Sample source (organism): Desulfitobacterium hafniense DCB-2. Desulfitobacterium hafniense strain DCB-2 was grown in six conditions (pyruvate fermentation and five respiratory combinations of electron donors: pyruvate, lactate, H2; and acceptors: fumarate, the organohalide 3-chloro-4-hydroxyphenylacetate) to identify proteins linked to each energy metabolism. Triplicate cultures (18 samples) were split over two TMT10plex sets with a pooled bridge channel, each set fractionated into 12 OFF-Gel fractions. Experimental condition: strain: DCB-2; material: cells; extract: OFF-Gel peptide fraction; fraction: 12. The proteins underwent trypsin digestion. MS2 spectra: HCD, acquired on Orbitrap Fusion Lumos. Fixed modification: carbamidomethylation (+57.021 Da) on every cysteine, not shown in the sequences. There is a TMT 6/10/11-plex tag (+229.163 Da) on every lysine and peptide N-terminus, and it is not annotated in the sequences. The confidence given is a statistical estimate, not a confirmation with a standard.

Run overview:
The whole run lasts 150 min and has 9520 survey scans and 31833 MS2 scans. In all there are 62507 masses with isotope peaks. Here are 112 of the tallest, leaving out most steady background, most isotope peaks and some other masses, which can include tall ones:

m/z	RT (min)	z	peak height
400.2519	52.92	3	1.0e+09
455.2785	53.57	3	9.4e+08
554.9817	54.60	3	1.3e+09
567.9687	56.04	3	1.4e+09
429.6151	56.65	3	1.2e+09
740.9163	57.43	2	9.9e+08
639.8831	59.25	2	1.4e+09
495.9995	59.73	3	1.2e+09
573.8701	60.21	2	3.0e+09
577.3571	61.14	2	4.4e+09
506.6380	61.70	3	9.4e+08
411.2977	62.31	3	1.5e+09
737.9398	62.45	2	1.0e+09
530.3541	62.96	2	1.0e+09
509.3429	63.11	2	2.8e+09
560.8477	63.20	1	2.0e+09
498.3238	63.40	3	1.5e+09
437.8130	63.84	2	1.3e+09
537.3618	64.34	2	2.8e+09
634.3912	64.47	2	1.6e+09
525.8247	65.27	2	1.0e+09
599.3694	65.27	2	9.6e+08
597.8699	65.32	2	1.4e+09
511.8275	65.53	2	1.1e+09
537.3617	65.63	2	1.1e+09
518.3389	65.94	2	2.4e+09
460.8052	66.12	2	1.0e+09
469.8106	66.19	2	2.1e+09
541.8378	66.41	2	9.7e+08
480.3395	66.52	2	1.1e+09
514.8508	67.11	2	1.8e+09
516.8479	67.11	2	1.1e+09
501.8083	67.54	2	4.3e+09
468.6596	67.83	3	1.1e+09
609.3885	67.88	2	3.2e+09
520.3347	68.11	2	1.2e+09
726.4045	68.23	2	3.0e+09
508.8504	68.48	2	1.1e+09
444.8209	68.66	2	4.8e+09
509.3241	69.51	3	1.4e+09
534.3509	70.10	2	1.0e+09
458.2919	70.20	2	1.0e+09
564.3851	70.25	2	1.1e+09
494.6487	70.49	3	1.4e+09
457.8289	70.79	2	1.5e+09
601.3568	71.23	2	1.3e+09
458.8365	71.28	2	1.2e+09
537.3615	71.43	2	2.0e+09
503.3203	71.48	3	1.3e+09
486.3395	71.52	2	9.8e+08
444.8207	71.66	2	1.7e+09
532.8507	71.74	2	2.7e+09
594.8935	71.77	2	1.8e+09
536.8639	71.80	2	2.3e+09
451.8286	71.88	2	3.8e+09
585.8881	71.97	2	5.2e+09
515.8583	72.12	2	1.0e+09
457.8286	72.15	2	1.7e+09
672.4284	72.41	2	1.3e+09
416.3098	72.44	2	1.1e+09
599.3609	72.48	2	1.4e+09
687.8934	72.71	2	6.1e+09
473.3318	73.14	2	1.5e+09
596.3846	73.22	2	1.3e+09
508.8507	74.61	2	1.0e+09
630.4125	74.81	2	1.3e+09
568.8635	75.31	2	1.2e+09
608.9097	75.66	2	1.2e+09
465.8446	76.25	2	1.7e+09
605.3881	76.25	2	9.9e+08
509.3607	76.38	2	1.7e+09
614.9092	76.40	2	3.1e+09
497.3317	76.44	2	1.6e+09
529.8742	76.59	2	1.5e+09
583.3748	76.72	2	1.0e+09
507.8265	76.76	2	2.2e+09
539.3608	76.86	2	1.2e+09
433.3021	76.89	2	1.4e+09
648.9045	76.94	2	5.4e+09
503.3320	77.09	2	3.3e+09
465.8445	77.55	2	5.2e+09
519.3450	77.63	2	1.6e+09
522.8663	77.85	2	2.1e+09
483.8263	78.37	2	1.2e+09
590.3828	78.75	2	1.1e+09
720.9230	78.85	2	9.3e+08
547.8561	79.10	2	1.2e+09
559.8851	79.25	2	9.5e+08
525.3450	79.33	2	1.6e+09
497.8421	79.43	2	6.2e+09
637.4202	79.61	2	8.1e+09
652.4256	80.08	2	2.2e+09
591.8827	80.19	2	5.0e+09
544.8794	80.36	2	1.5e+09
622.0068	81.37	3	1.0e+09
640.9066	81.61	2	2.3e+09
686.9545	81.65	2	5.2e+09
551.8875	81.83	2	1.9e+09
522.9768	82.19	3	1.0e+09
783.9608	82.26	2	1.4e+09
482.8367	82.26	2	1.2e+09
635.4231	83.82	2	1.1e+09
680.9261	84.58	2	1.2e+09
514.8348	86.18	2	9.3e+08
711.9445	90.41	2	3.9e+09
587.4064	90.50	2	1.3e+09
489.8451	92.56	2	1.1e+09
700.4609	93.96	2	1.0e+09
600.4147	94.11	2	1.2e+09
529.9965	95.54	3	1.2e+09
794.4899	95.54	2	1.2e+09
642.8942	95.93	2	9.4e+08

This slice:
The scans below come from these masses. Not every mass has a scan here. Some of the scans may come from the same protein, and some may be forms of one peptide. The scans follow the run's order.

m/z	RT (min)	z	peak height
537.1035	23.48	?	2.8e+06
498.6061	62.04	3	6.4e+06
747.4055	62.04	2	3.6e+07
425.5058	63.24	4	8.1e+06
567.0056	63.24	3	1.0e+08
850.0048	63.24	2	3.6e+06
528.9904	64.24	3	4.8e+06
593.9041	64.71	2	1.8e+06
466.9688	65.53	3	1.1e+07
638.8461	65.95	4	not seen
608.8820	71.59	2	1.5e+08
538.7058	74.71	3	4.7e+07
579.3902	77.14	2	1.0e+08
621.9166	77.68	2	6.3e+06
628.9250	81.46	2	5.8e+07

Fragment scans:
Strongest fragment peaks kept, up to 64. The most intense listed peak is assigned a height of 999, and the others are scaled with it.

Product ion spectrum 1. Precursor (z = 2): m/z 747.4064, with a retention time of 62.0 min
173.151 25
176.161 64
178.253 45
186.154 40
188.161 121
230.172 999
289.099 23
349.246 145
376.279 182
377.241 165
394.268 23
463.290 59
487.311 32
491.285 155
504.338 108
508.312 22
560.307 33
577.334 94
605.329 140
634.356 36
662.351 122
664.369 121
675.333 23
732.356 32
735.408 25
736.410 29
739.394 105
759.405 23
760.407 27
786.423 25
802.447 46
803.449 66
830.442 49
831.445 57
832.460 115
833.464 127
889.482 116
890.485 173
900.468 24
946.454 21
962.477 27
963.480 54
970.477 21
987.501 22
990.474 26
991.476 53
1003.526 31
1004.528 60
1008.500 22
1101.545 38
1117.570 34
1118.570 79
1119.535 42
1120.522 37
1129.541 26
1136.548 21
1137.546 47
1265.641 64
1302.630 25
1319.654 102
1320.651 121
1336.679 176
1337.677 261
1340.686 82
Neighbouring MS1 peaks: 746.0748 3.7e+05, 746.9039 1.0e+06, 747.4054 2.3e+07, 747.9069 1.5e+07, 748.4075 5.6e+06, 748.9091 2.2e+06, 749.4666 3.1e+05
Proposed sequence: FNNGPACQK, probability 99%
Annotated peaks: {"230.172": "intact tag", "376.279": "y1+", "377.241": "b1+", "491.285": "b2+", "349.246": "a1+", "605.329": "b3+", "662.351": "b4+", "664.369": "y3+", "889.482": "y6+", "832.460": "y5+", "504.338": "y2+", "577.334": "a3+", "463.290": "a2+", "830.442": "b6+", "802.447": "a6+", "634.356": "a4+", "1117.570": "y8+", "487.311": "y2-NH3+", "1003.526": "y7+", "962.477": "a7+", "990.474": "b7+", "735.408": "y4+", "759.405": "b5+"}

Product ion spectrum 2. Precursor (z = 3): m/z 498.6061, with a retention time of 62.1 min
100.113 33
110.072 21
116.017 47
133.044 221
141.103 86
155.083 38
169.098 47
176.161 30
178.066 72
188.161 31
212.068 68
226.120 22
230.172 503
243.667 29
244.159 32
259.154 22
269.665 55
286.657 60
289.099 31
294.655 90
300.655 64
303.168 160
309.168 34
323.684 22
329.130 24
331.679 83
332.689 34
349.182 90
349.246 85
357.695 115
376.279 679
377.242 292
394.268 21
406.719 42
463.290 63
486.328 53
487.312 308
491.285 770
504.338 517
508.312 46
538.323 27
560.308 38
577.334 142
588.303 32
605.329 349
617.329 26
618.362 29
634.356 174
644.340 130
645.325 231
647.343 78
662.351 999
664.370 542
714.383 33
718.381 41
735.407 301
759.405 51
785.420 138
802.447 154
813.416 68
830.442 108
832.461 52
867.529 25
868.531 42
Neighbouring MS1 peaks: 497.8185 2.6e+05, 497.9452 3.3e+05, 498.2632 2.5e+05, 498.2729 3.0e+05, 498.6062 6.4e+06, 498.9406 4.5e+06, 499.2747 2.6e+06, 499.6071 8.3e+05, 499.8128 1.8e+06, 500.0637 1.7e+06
The same neutral mass as scan 1, in a different charge state and at about the same time. Shared peaks include scan 1's b4+, b5+, b6+, y1+, y2+, y3+, y4+ and y5+.
Proposed sequence: FNNGPACQK, probability 99%
Annotated peaks: {"662.351": "b4+", "491.285": "b2+", "376.279": "y1+", "664.370": "y3+", "504.338": "y2+", "230.172": "intact tag", "605.329": "b3+", "487.312": "y2-NH3+", "735.407": "y4+", "377.242": "b1+", "645.325": "b4-NH3+", "133.044": "imm. C(cam)", "634.356": "a4+", "802.447": "a6+", "577.334": "a3+", "644.340": "b4-H2O+", "830.442": "b6+", "141.103": "internal-PA-CO", "349.246": "a1+", "647.343": "y3-NH3+", "813.416": "b6-NH3+", "463.290": "a2+", "486.328": "y2-H2O+", "832.461": "y5+", "759.405": "b5+", "169.098": "internal-PA", "718.381": "y4-NH3+", "155.083": "internal-GP", "332.689": "y3++", "244.159": "y2-NH3++", "588.303": "b3-NH3+", "289.099": "internal-CQ", "329.130": "internal-PAC", "226.120": "internal-GPA"}

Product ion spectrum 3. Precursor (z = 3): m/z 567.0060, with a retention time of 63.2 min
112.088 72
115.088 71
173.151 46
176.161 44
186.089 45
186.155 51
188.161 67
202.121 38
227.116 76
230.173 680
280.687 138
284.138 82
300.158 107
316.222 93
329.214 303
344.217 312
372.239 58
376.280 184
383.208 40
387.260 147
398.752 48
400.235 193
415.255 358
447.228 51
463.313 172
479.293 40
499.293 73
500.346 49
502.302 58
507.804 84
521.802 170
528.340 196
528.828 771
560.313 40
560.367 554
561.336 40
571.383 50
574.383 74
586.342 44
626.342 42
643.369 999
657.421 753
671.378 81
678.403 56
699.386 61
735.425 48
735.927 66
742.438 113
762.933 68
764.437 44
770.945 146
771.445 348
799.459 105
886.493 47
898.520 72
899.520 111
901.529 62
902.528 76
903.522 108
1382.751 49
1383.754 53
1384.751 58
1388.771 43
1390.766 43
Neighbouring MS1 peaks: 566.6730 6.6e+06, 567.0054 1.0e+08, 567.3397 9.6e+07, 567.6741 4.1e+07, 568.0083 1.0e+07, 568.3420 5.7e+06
Proposed sequence: NALDVGSRPPSK, probability 99%
Annotated peaks: {"643.369": "b4+", "528.828": "y8++", "657.421": "y4+", "230.173": "intact tag", "560.367": "y3+", "415.255": "b2+", "344.217": "b1+", "329.214": "y4++", "528.340": "b3+", "400.235": "internal-VGSR", "376.280": "y1+", "463.313": "y2+", "521.802": "b8++", "387.260": "a2+", "280.687": "y3++", "742.438": "b5+", "300.158": "internal-ALD", "799.459": "b6+", "316.222": "a1+", "112.088": "imm. R-NH3", "678.403": "y11++", "500.346": "a3+", "398.752": "y5-NH3++", "886.493": "b7+", "586.342": "y9++", "626.342": "b4-NH3+", "479.293": "y7++", "561.336": "precursor-NH3+++"}

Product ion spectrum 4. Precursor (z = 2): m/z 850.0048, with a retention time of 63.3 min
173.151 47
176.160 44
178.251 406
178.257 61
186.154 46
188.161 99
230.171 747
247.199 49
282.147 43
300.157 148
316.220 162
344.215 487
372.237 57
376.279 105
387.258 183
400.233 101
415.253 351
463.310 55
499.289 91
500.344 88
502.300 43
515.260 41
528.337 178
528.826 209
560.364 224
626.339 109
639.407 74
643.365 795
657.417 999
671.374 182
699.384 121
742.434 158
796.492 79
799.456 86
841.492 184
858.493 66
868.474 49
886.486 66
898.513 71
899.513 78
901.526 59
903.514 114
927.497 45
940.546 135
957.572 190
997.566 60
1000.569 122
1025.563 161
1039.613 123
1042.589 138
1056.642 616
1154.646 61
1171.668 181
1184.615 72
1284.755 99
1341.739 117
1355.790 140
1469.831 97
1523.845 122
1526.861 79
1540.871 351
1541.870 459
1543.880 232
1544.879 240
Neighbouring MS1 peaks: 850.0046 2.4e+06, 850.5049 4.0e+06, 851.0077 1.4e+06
The same neutral mass as scan 3, at another charge and at about the same time. Shared peaks include scan 3's b5+, b6+, b7+, y1+, y2+, y3+, y4+ and y8++.
Proposed sequence: NALDVGSRPPSK, probability 99%
Annotated peaks: {"657.417": "y4+", "643.365": "b4+", "230.171": "intact tag", "1056.642": "y8+", "344.215": "b1+", "415.253": "b2+", "560.364": "y3+", "528.826": "y8++", "957.572": "y7+", "841.492": "precursor-NH3++", "387.258": "a2+", "1171.668": "y9+", "528.337": "b3+", "316.220": "a1+", "1025.563": "b8-NH3+", "742.434": "b5+", "300.157": "internal-ALD", "1355.790": "y11+", "1042.589": "b8+", "940.546": "y7-NH3+", "1039.613": "y8-NH3+", "626.339": "b4-NH3+", "376.279": "y1+", "400.233": "internal-VGSR", "1284.755": "y10+", "500.344": "a3+", "799.456": "b6+", "796.492": "y5-NH3+", "639.407": "y4-H2O+", "858.493": "a7+", "886.486": "b7+", "1154.646": "y9-NH3+", "463.310": "y2+", "868.474": "b7-H2O+", "282.147": "internal-PPS"}

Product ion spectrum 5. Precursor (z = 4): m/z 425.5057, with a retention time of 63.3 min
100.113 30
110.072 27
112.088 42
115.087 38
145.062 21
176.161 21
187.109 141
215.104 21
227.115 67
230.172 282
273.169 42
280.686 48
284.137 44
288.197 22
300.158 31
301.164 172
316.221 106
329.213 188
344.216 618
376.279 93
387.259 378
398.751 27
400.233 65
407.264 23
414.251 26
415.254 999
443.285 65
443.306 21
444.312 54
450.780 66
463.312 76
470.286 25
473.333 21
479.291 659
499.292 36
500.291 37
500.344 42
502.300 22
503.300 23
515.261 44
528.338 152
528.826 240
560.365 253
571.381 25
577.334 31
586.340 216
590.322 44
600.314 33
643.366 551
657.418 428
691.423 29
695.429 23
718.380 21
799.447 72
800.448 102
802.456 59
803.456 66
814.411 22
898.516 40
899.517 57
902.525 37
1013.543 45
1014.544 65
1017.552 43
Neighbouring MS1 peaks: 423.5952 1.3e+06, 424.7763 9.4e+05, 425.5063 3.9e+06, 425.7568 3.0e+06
Same neutral mass as scan 4, at another charge and at about the same time. The peaks in common include that scan's b2+, b3+, b4+, y1+, y2+, y3+, y4+ and y8++.
Proposed sequence: NALDVGSRPPSK, probability 99%
Annotated peaks: {"415.254": "b2+", "479.291": "y7++", "344.216": "b1+", "643.366": "b4+", "657.418": "y4+", "387.259": "a2+", "230.172": "intact tag", "560.365": "y3+", "528.826": "y8++", "586.340": "y9++", "329.213": "y4++", "301.164": "internal-GSR", "528.338": "b3+", "187.109": "internal-DV-CO", "316.221": "a1+", "376.279": "y1+", "463.312": "y2+", "450.780": "y6++", "400.233": "internal-VGSR", "280.686": "y3++", "500.344": "a3+", "112.088": "imm. R-NH3", "577.334": "y9-H2O++", "300.158": "internal-ALD", "398.751": "y5-NH3++", "470.286": "y7-H2O++", "407.264": "y5++", "215.104": "internal-DV", "145.062": "internal-GS"}

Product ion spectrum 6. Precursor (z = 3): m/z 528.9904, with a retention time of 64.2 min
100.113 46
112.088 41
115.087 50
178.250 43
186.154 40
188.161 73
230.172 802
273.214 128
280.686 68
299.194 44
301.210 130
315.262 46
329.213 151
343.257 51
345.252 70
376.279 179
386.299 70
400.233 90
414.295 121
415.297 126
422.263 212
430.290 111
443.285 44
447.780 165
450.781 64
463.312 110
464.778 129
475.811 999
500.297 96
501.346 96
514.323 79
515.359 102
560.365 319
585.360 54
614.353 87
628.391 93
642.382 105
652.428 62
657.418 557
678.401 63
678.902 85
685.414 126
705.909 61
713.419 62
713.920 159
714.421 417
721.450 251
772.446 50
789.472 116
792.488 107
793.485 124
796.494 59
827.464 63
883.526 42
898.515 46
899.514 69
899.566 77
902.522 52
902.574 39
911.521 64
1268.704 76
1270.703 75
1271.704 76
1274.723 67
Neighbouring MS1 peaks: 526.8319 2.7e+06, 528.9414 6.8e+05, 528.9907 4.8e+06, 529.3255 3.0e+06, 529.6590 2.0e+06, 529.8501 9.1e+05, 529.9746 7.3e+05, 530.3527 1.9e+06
Compared with scan 5, this peptide measures about 114.04 Da lighter. Shared peaks include scan 5's y1+, y2+, y3+, y3++, y4+, y4++ and y6++. Shifted by that mass: that scan's b2+ to 301.210 (b1+ here), b3+ to 414.295 (b2+ here).
Proposed sequence: ALDVGSRPPSK, probability 99%
Annotated peaks: {"230.172": "intact tag", "657.418": "y4+", "560.365": "y3+", "376.279": "y1+", "329.213": "y4++", "301.210": "b1+", "464.778": "b7++", "273.214": "a1+", "685.414": "b5+", "414.295": "b2+", "463.312": "y2+", "628.391": "b4+", "400.233": "internal-VGSR", "386.299": "a2+", "280.686": "y3++", "450.781": "y6++", "911.521": "b7-NH3+", "796.494": "y5-NH3+", "772.446": "b6+", "883.526": "y6-NH3+", "112.088": "imm. R-NH3"}

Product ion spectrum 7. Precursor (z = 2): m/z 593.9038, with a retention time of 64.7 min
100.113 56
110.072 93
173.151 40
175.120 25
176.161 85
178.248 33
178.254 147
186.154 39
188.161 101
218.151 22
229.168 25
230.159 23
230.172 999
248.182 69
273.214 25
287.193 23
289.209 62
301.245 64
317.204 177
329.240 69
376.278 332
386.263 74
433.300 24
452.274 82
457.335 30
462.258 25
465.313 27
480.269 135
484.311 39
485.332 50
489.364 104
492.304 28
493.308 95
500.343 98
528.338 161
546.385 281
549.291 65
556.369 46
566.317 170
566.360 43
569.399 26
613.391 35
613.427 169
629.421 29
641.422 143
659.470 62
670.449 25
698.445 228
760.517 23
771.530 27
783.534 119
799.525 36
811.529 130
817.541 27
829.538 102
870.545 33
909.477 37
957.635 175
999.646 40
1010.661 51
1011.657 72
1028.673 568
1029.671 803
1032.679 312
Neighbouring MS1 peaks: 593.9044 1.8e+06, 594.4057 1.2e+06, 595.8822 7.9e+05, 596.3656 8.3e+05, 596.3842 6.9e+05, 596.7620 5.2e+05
Proposed sequence: GIQLGLK, probability 55%
Annotated peaks: {"230.172": "intact tag", "376.278": "y1+", "546.385": "y3+", "698.445": "b5+", "613.427": "a4+", "528.338": "b3+", "641.422": "b4+", "811.529": "b6+", "783.534": "a6+", "489.364": "y2+", "500.343": "a3+", "659.470": "y4+", "670.449": "a5+", "287.193": "b1+"}

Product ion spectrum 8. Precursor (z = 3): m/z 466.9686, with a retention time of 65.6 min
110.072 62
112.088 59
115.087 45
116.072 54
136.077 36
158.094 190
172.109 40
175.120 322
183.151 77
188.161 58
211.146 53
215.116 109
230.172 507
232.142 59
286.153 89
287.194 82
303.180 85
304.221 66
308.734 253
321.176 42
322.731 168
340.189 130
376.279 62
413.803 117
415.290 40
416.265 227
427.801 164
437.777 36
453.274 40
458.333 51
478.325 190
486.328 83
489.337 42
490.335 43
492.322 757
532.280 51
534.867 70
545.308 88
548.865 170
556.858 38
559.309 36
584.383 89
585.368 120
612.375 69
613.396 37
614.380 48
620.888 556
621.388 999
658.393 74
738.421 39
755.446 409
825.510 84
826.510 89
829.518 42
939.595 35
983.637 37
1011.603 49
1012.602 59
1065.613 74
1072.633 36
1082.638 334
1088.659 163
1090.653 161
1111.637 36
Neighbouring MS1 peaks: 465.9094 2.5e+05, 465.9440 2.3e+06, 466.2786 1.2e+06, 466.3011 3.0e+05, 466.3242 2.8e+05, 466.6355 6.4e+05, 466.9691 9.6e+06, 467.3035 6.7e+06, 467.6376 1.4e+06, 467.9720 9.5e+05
Proposed sequence: GKPLEIAGR, probability 99%
Annotated peaks: {"492.322": "b5++", "230.172": "intact tag", "755.446": "y7+", "175.120": "y1+", "416.265": "y4+", "158.094": "y1-NH3+", "548.865": "b6++", "322.731": "b2++", "427.801": "b4++", "340.189": "internal-PLE", "215.116": "y2-NH3+", "584.383": "b7++", "286.153": "y3-NH3+", "545.308": "y5+", "303.180": "y3+", "287.194": "b1+", "658.393": "y6+", "232.142": "y2+", "112.088": "imm. R-NH3", "453.274": "internal-PLEI", "738.421": "y7-NH3+", "556.858": "y8++", "983.637": "b5+"}

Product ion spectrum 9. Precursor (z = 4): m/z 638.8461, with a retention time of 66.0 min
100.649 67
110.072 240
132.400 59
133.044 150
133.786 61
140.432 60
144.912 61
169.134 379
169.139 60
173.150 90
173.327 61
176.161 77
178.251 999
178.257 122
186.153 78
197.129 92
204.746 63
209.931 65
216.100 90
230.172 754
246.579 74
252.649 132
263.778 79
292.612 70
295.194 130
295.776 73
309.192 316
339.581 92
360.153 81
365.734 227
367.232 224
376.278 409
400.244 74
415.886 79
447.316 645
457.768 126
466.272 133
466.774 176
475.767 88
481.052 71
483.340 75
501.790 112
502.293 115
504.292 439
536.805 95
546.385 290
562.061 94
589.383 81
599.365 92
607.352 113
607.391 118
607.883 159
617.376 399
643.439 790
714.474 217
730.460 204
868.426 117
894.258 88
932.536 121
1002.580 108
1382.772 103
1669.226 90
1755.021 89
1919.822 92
Proposed sequence: HHIISNASCTTNCLAPVAK, probability 99%
Annotated peaks: {"643.439": "y4+", "230.172": "intact tag", "447.316": "y2+", "504.292": "b2+", "376.278": "y1+", "617.376": "b3+", "169.134": "internal-PV-CO", "309.192": "b3++", "546.385": "y3+", "110.072": "imm. H", "365.734": "b4++", "367.232": "b1+", "714.474": "y5+", "730.460": "b4+", "133.044": "imm. C(cam)", "466.272": "b6++", "252.649": "b2++", "502.293": "b7++ isotope", "501.790": "b7++", "1002.580": "b7+", "197.129": "internal-PV", "599.365": "b3-H2O+", "216.100": "internal-TN", "360.153": "internal-SNAS", "589.383": "a3+", "400.244": "b5-H2O++"}

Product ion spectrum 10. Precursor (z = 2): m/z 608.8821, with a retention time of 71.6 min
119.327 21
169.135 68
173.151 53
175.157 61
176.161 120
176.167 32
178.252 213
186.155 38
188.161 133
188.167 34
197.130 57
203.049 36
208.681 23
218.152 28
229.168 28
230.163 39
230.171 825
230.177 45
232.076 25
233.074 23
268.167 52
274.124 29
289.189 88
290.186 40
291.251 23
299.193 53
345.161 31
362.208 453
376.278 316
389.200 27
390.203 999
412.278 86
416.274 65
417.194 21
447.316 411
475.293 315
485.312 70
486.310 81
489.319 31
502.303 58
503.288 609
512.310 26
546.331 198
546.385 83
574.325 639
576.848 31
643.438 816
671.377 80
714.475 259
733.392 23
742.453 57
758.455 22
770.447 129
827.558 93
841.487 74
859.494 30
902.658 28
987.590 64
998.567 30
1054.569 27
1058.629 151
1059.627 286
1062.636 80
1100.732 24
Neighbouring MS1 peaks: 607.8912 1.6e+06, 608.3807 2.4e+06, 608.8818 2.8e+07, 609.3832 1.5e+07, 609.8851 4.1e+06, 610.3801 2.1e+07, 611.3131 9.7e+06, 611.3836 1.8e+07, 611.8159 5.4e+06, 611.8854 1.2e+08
Against scan 9, this peptide measures about 1335.61 Da lighter. Recurring here: that scan's y1+, y2+, y3+, y4+ and y5+.
Proposed sequence: CLAPVAK, probability 99%
Annotated peaks: {"390.203": "b1+", "230.171": "intact tag", "643.438": "y4+", "574.325": "b3+", "503.288": "b2+", "362.208": "a1+", "447.316": "y2+", "376.278": "y1+", "475.293": "a2+", "714.475": "y5+", "546.331": "a3+", "770.447": "b5+", "827.558": "y6+", "546.385": "y3+", "671.377": "b4+", "841.487": "b6+", "169.135": "internal-PV-CO", "197.130": "internal-PV", "742.453": "a5+", "268.167": "internal-APV"}

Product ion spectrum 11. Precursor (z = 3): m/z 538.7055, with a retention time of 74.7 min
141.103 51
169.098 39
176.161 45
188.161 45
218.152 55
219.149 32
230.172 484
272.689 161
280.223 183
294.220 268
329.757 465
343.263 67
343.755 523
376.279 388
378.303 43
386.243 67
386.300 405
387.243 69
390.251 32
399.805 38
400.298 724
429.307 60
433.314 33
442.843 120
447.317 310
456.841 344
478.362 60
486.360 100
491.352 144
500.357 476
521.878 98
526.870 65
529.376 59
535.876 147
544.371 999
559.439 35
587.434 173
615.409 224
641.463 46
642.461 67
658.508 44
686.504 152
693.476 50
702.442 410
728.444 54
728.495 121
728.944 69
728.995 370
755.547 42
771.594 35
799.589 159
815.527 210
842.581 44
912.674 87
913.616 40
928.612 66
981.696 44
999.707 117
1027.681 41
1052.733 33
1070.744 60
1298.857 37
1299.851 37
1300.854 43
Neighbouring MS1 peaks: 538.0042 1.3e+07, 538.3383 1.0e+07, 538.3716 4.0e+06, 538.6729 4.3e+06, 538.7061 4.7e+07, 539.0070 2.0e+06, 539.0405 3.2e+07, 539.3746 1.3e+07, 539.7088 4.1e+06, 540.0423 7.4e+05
Proposed sequence: KVIISAPAK, probability 99%
Annotated peaks: {"544.371": "y3+", "400.298": "b3++", "343.755": "b2++", "230.172": "intact tag", "500.357": "b5++", "702.442": "y5+", "376.279": "y1+", "456.841": "b4++", "447.317": "y2+", "294.220": "b1++", "615.409": "y4+", "815.527": "y6+", "587.434": "b1+", "272.689": "y3++", "799.589": "b3+", "686.504": "b2+", "535.876": "b6++", "491.352": "b5-H2O++", "999.707": "b5+", "912.674": "b4+", "928.612": "y7+", "526.870": "b6-H2O++", "429.307": "y2-H2O+", "1070.744": "b6+", "141.103": "internal-AP-CO", "658.508": "a2+", "981.696": "b5-H2O+", "1027.681": "y8+", "169.098": "internal-AP", "559.439": "a1+", "771.594": "a3+", "1052.733": "b6-H2O+"}

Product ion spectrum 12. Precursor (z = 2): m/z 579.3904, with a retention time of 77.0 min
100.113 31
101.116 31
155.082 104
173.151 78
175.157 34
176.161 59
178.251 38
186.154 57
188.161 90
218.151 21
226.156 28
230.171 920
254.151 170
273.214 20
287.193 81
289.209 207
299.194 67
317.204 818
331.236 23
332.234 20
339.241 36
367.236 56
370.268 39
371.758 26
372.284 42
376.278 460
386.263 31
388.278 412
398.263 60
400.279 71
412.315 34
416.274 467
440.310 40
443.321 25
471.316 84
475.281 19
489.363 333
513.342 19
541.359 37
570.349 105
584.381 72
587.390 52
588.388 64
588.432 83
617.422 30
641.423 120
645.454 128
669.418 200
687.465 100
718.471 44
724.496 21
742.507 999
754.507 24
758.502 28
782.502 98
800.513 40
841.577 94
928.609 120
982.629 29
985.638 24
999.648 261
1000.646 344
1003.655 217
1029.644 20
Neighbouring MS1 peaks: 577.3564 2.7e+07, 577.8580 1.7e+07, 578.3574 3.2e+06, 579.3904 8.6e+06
Proposed sequence: SVPGVLK, probability 99%
Annotated peaks: {"742.507": "y5+", "230.171": "intact tag", "317.204": "b1+", "416.274": "b2+", "376.278": "y1+", "388.278": "a2+", "489.363": "y2+", "289.209": "a1+", "669.418": "b5+", "254.151": "internal-VPG", "645.454": "y4+", "641.423": "a5+", "570.349": "b4+", "155.082": "internal-PG", "782.502": "b6+", "841.577": "y6+", "588.432": "y3+", "398.263": "b2-H2O+", "367.236": "internal-PGVL", "371.758": "y5++", "754.507": "a6+"}

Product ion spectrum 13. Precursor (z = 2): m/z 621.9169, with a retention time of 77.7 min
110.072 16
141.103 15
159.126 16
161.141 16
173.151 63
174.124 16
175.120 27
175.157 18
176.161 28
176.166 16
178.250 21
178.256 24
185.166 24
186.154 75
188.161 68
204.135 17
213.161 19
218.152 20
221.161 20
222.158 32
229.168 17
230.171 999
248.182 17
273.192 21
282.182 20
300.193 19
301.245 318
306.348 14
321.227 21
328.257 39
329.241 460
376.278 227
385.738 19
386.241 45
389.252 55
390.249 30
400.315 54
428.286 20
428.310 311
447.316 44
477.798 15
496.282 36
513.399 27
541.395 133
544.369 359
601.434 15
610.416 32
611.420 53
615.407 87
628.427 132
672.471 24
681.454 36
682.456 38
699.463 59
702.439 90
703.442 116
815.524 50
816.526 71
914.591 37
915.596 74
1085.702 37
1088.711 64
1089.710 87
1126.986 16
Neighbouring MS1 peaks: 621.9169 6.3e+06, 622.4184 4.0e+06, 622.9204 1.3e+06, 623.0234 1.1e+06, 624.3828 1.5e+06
Proposed sequence: VVISAPAK, probability 99%
Annotated peaks: {"230.171": "intact tag", "329.241": "b1+", "544.369": "y3+", "301.245": "a1+", "428.310": "b2+", "376.278": "y1+", "541.395": "b3+", "628.427": "b4+", "702.439": "y5+", "615.407": "y4+", "699.463": "b5+", "400.315": "a2+", "815.524": "y6+", "447.316": "y2+", "914.591": "y7+", "681.454": "b5-H2O+", "610.416": "b4-H2O+", "513.399": "a3+", "185.166": "internal-VI-CO", "282.182": "internal-VIS-H2O", "213.161": "internal-VI", "300.193": "internal-VIS"}

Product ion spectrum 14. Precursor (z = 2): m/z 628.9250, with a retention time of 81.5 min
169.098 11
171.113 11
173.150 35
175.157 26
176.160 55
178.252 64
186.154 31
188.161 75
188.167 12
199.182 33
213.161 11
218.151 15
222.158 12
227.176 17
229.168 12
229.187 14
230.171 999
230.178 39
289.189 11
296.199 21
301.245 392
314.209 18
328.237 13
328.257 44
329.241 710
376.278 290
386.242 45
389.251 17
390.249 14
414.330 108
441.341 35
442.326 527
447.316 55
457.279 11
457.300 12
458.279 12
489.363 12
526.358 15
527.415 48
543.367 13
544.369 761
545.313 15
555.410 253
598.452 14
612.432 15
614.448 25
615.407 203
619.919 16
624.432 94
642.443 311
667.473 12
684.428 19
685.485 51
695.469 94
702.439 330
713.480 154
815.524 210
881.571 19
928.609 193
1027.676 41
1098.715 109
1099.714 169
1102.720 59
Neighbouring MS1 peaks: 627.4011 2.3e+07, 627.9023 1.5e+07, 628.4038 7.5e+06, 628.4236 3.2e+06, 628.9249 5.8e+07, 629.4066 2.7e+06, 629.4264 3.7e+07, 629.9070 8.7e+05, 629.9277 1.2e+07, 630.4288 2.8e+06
Against scan 11, the neutral mass is about 357.26 Da lighter. Recurring here: that scan's y1+, y2+, y3+, y4+, y5+, y6+ and y7+. Shifted by that mass: that scan's b2+ to 329.241 (b1+ here), b3+ to 442.326 (b2+ here), b4+ to 555.410 (b3+ here), b5+ to 642.443 (b4+ here), b6+ to 713.480 (b5+ here).
Proposed sequence: VIISAPAK, probability 99%
Annotated peaks: {"230.171": "intact tag", "544.369": "y3+", "329.241": "b1+", "442.326": "b2+", "301.245": "a1+", "702.439": "y5+", "642.443": "b4+", "376.278": "y1+", "555.410": "b3+", "815.524": "y6+", "615.407": "y4+", "928.609": "y7+", "713.480": "b5+", "414.330": "a2+", "695.469": "b5-H2O+", "624.432": "b4-H2O+", "447.316": "y2+", "685.485": "a5+", "527.415": "a3+", "199.182": "internal-II-CO", "614.448": "a4+", "296.199": "internal-IIS-H2O", "881.571": "b7+", "684.428": "y5-H2O+", "314.209": "internal-IIS", "227.176": "internal-II", "619.919": "precursor-H2O++", "526.358": "y3-H2O+", "169.098": "internal-AP"}

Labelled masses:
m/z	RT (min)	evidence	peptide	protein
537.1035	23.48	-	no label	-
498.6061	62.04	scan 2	FNNGPACQK	Glyceraldehyde-3-phosphate dehydrogenase (B8FX86)
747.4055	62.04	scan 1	FNNGPACQK	Glyceraldehyde-3-phosphate dehydrogenase (B8FX86)
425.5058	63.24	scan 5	NALDVGSRPPSK	NADPH-dependent FMN reductase (B8FTA0)
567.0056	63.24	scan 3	NALDVGSRPPSK	NADPH-dependent FMN reductase (B8FTA0)
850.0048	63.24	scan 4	NALDVGSRPPSK	NADPH-dependent FMN reductase (B8FTA0)
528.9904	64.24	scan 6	ALDVGSRPPSK	NADPH-dependent FMN reductase (B8FTA0)
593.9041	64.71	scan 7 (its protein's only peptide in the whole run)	GIQLGLK (uncertain)	FMN-binding domain protein (B8FS36), if the peptide is right (rests on one peptide)
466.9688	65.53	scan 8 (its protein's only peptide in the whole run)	GKPLEIAGR	Prephenate dehydrogenase (B8FPH9) (rests on one peptide)
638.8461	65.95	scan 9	HHIISNASCTTNCLAPVAK	Glyceraldehyde-3-phosphate dehydrogenase (B8FX86)
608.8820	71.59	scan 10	CLAPVAK	Glyceraldehyde-3-phosphate dehydrogenase (B8FX86)
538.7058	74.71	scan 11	KVIISAPAK	Glyceraldehyde-3-phosphate dehydrogenase (B8FX86)
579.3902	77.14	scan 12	SVPGVLK	NADPH-dependent FMN reductase (B8FTA0)
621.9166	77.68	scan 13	VVISAPAK	a variant or close relative of Glyceraldehyde-3-phosphate dehydrogenase (B8FX86)
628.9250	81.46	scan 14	VIISAPAK	Glyceraldehyde-3-phosphate dehydrogenase (B8FX86)

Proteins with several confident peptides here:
- Scans 1, 2, 9, 10, 11, 13 and 14: 6 peptides of Glyceraldehyde-3-phosphate dehydrogenase (Dhaf_2781, B8FX86) or of its close relatives.
- Scans 3, 4, 5, 6 and 12: 3 peptides of NADPH-dependent FMN reductase (Dhaf_2303, B8FTA0). These scans cover residues 84-102 of its 187 residues.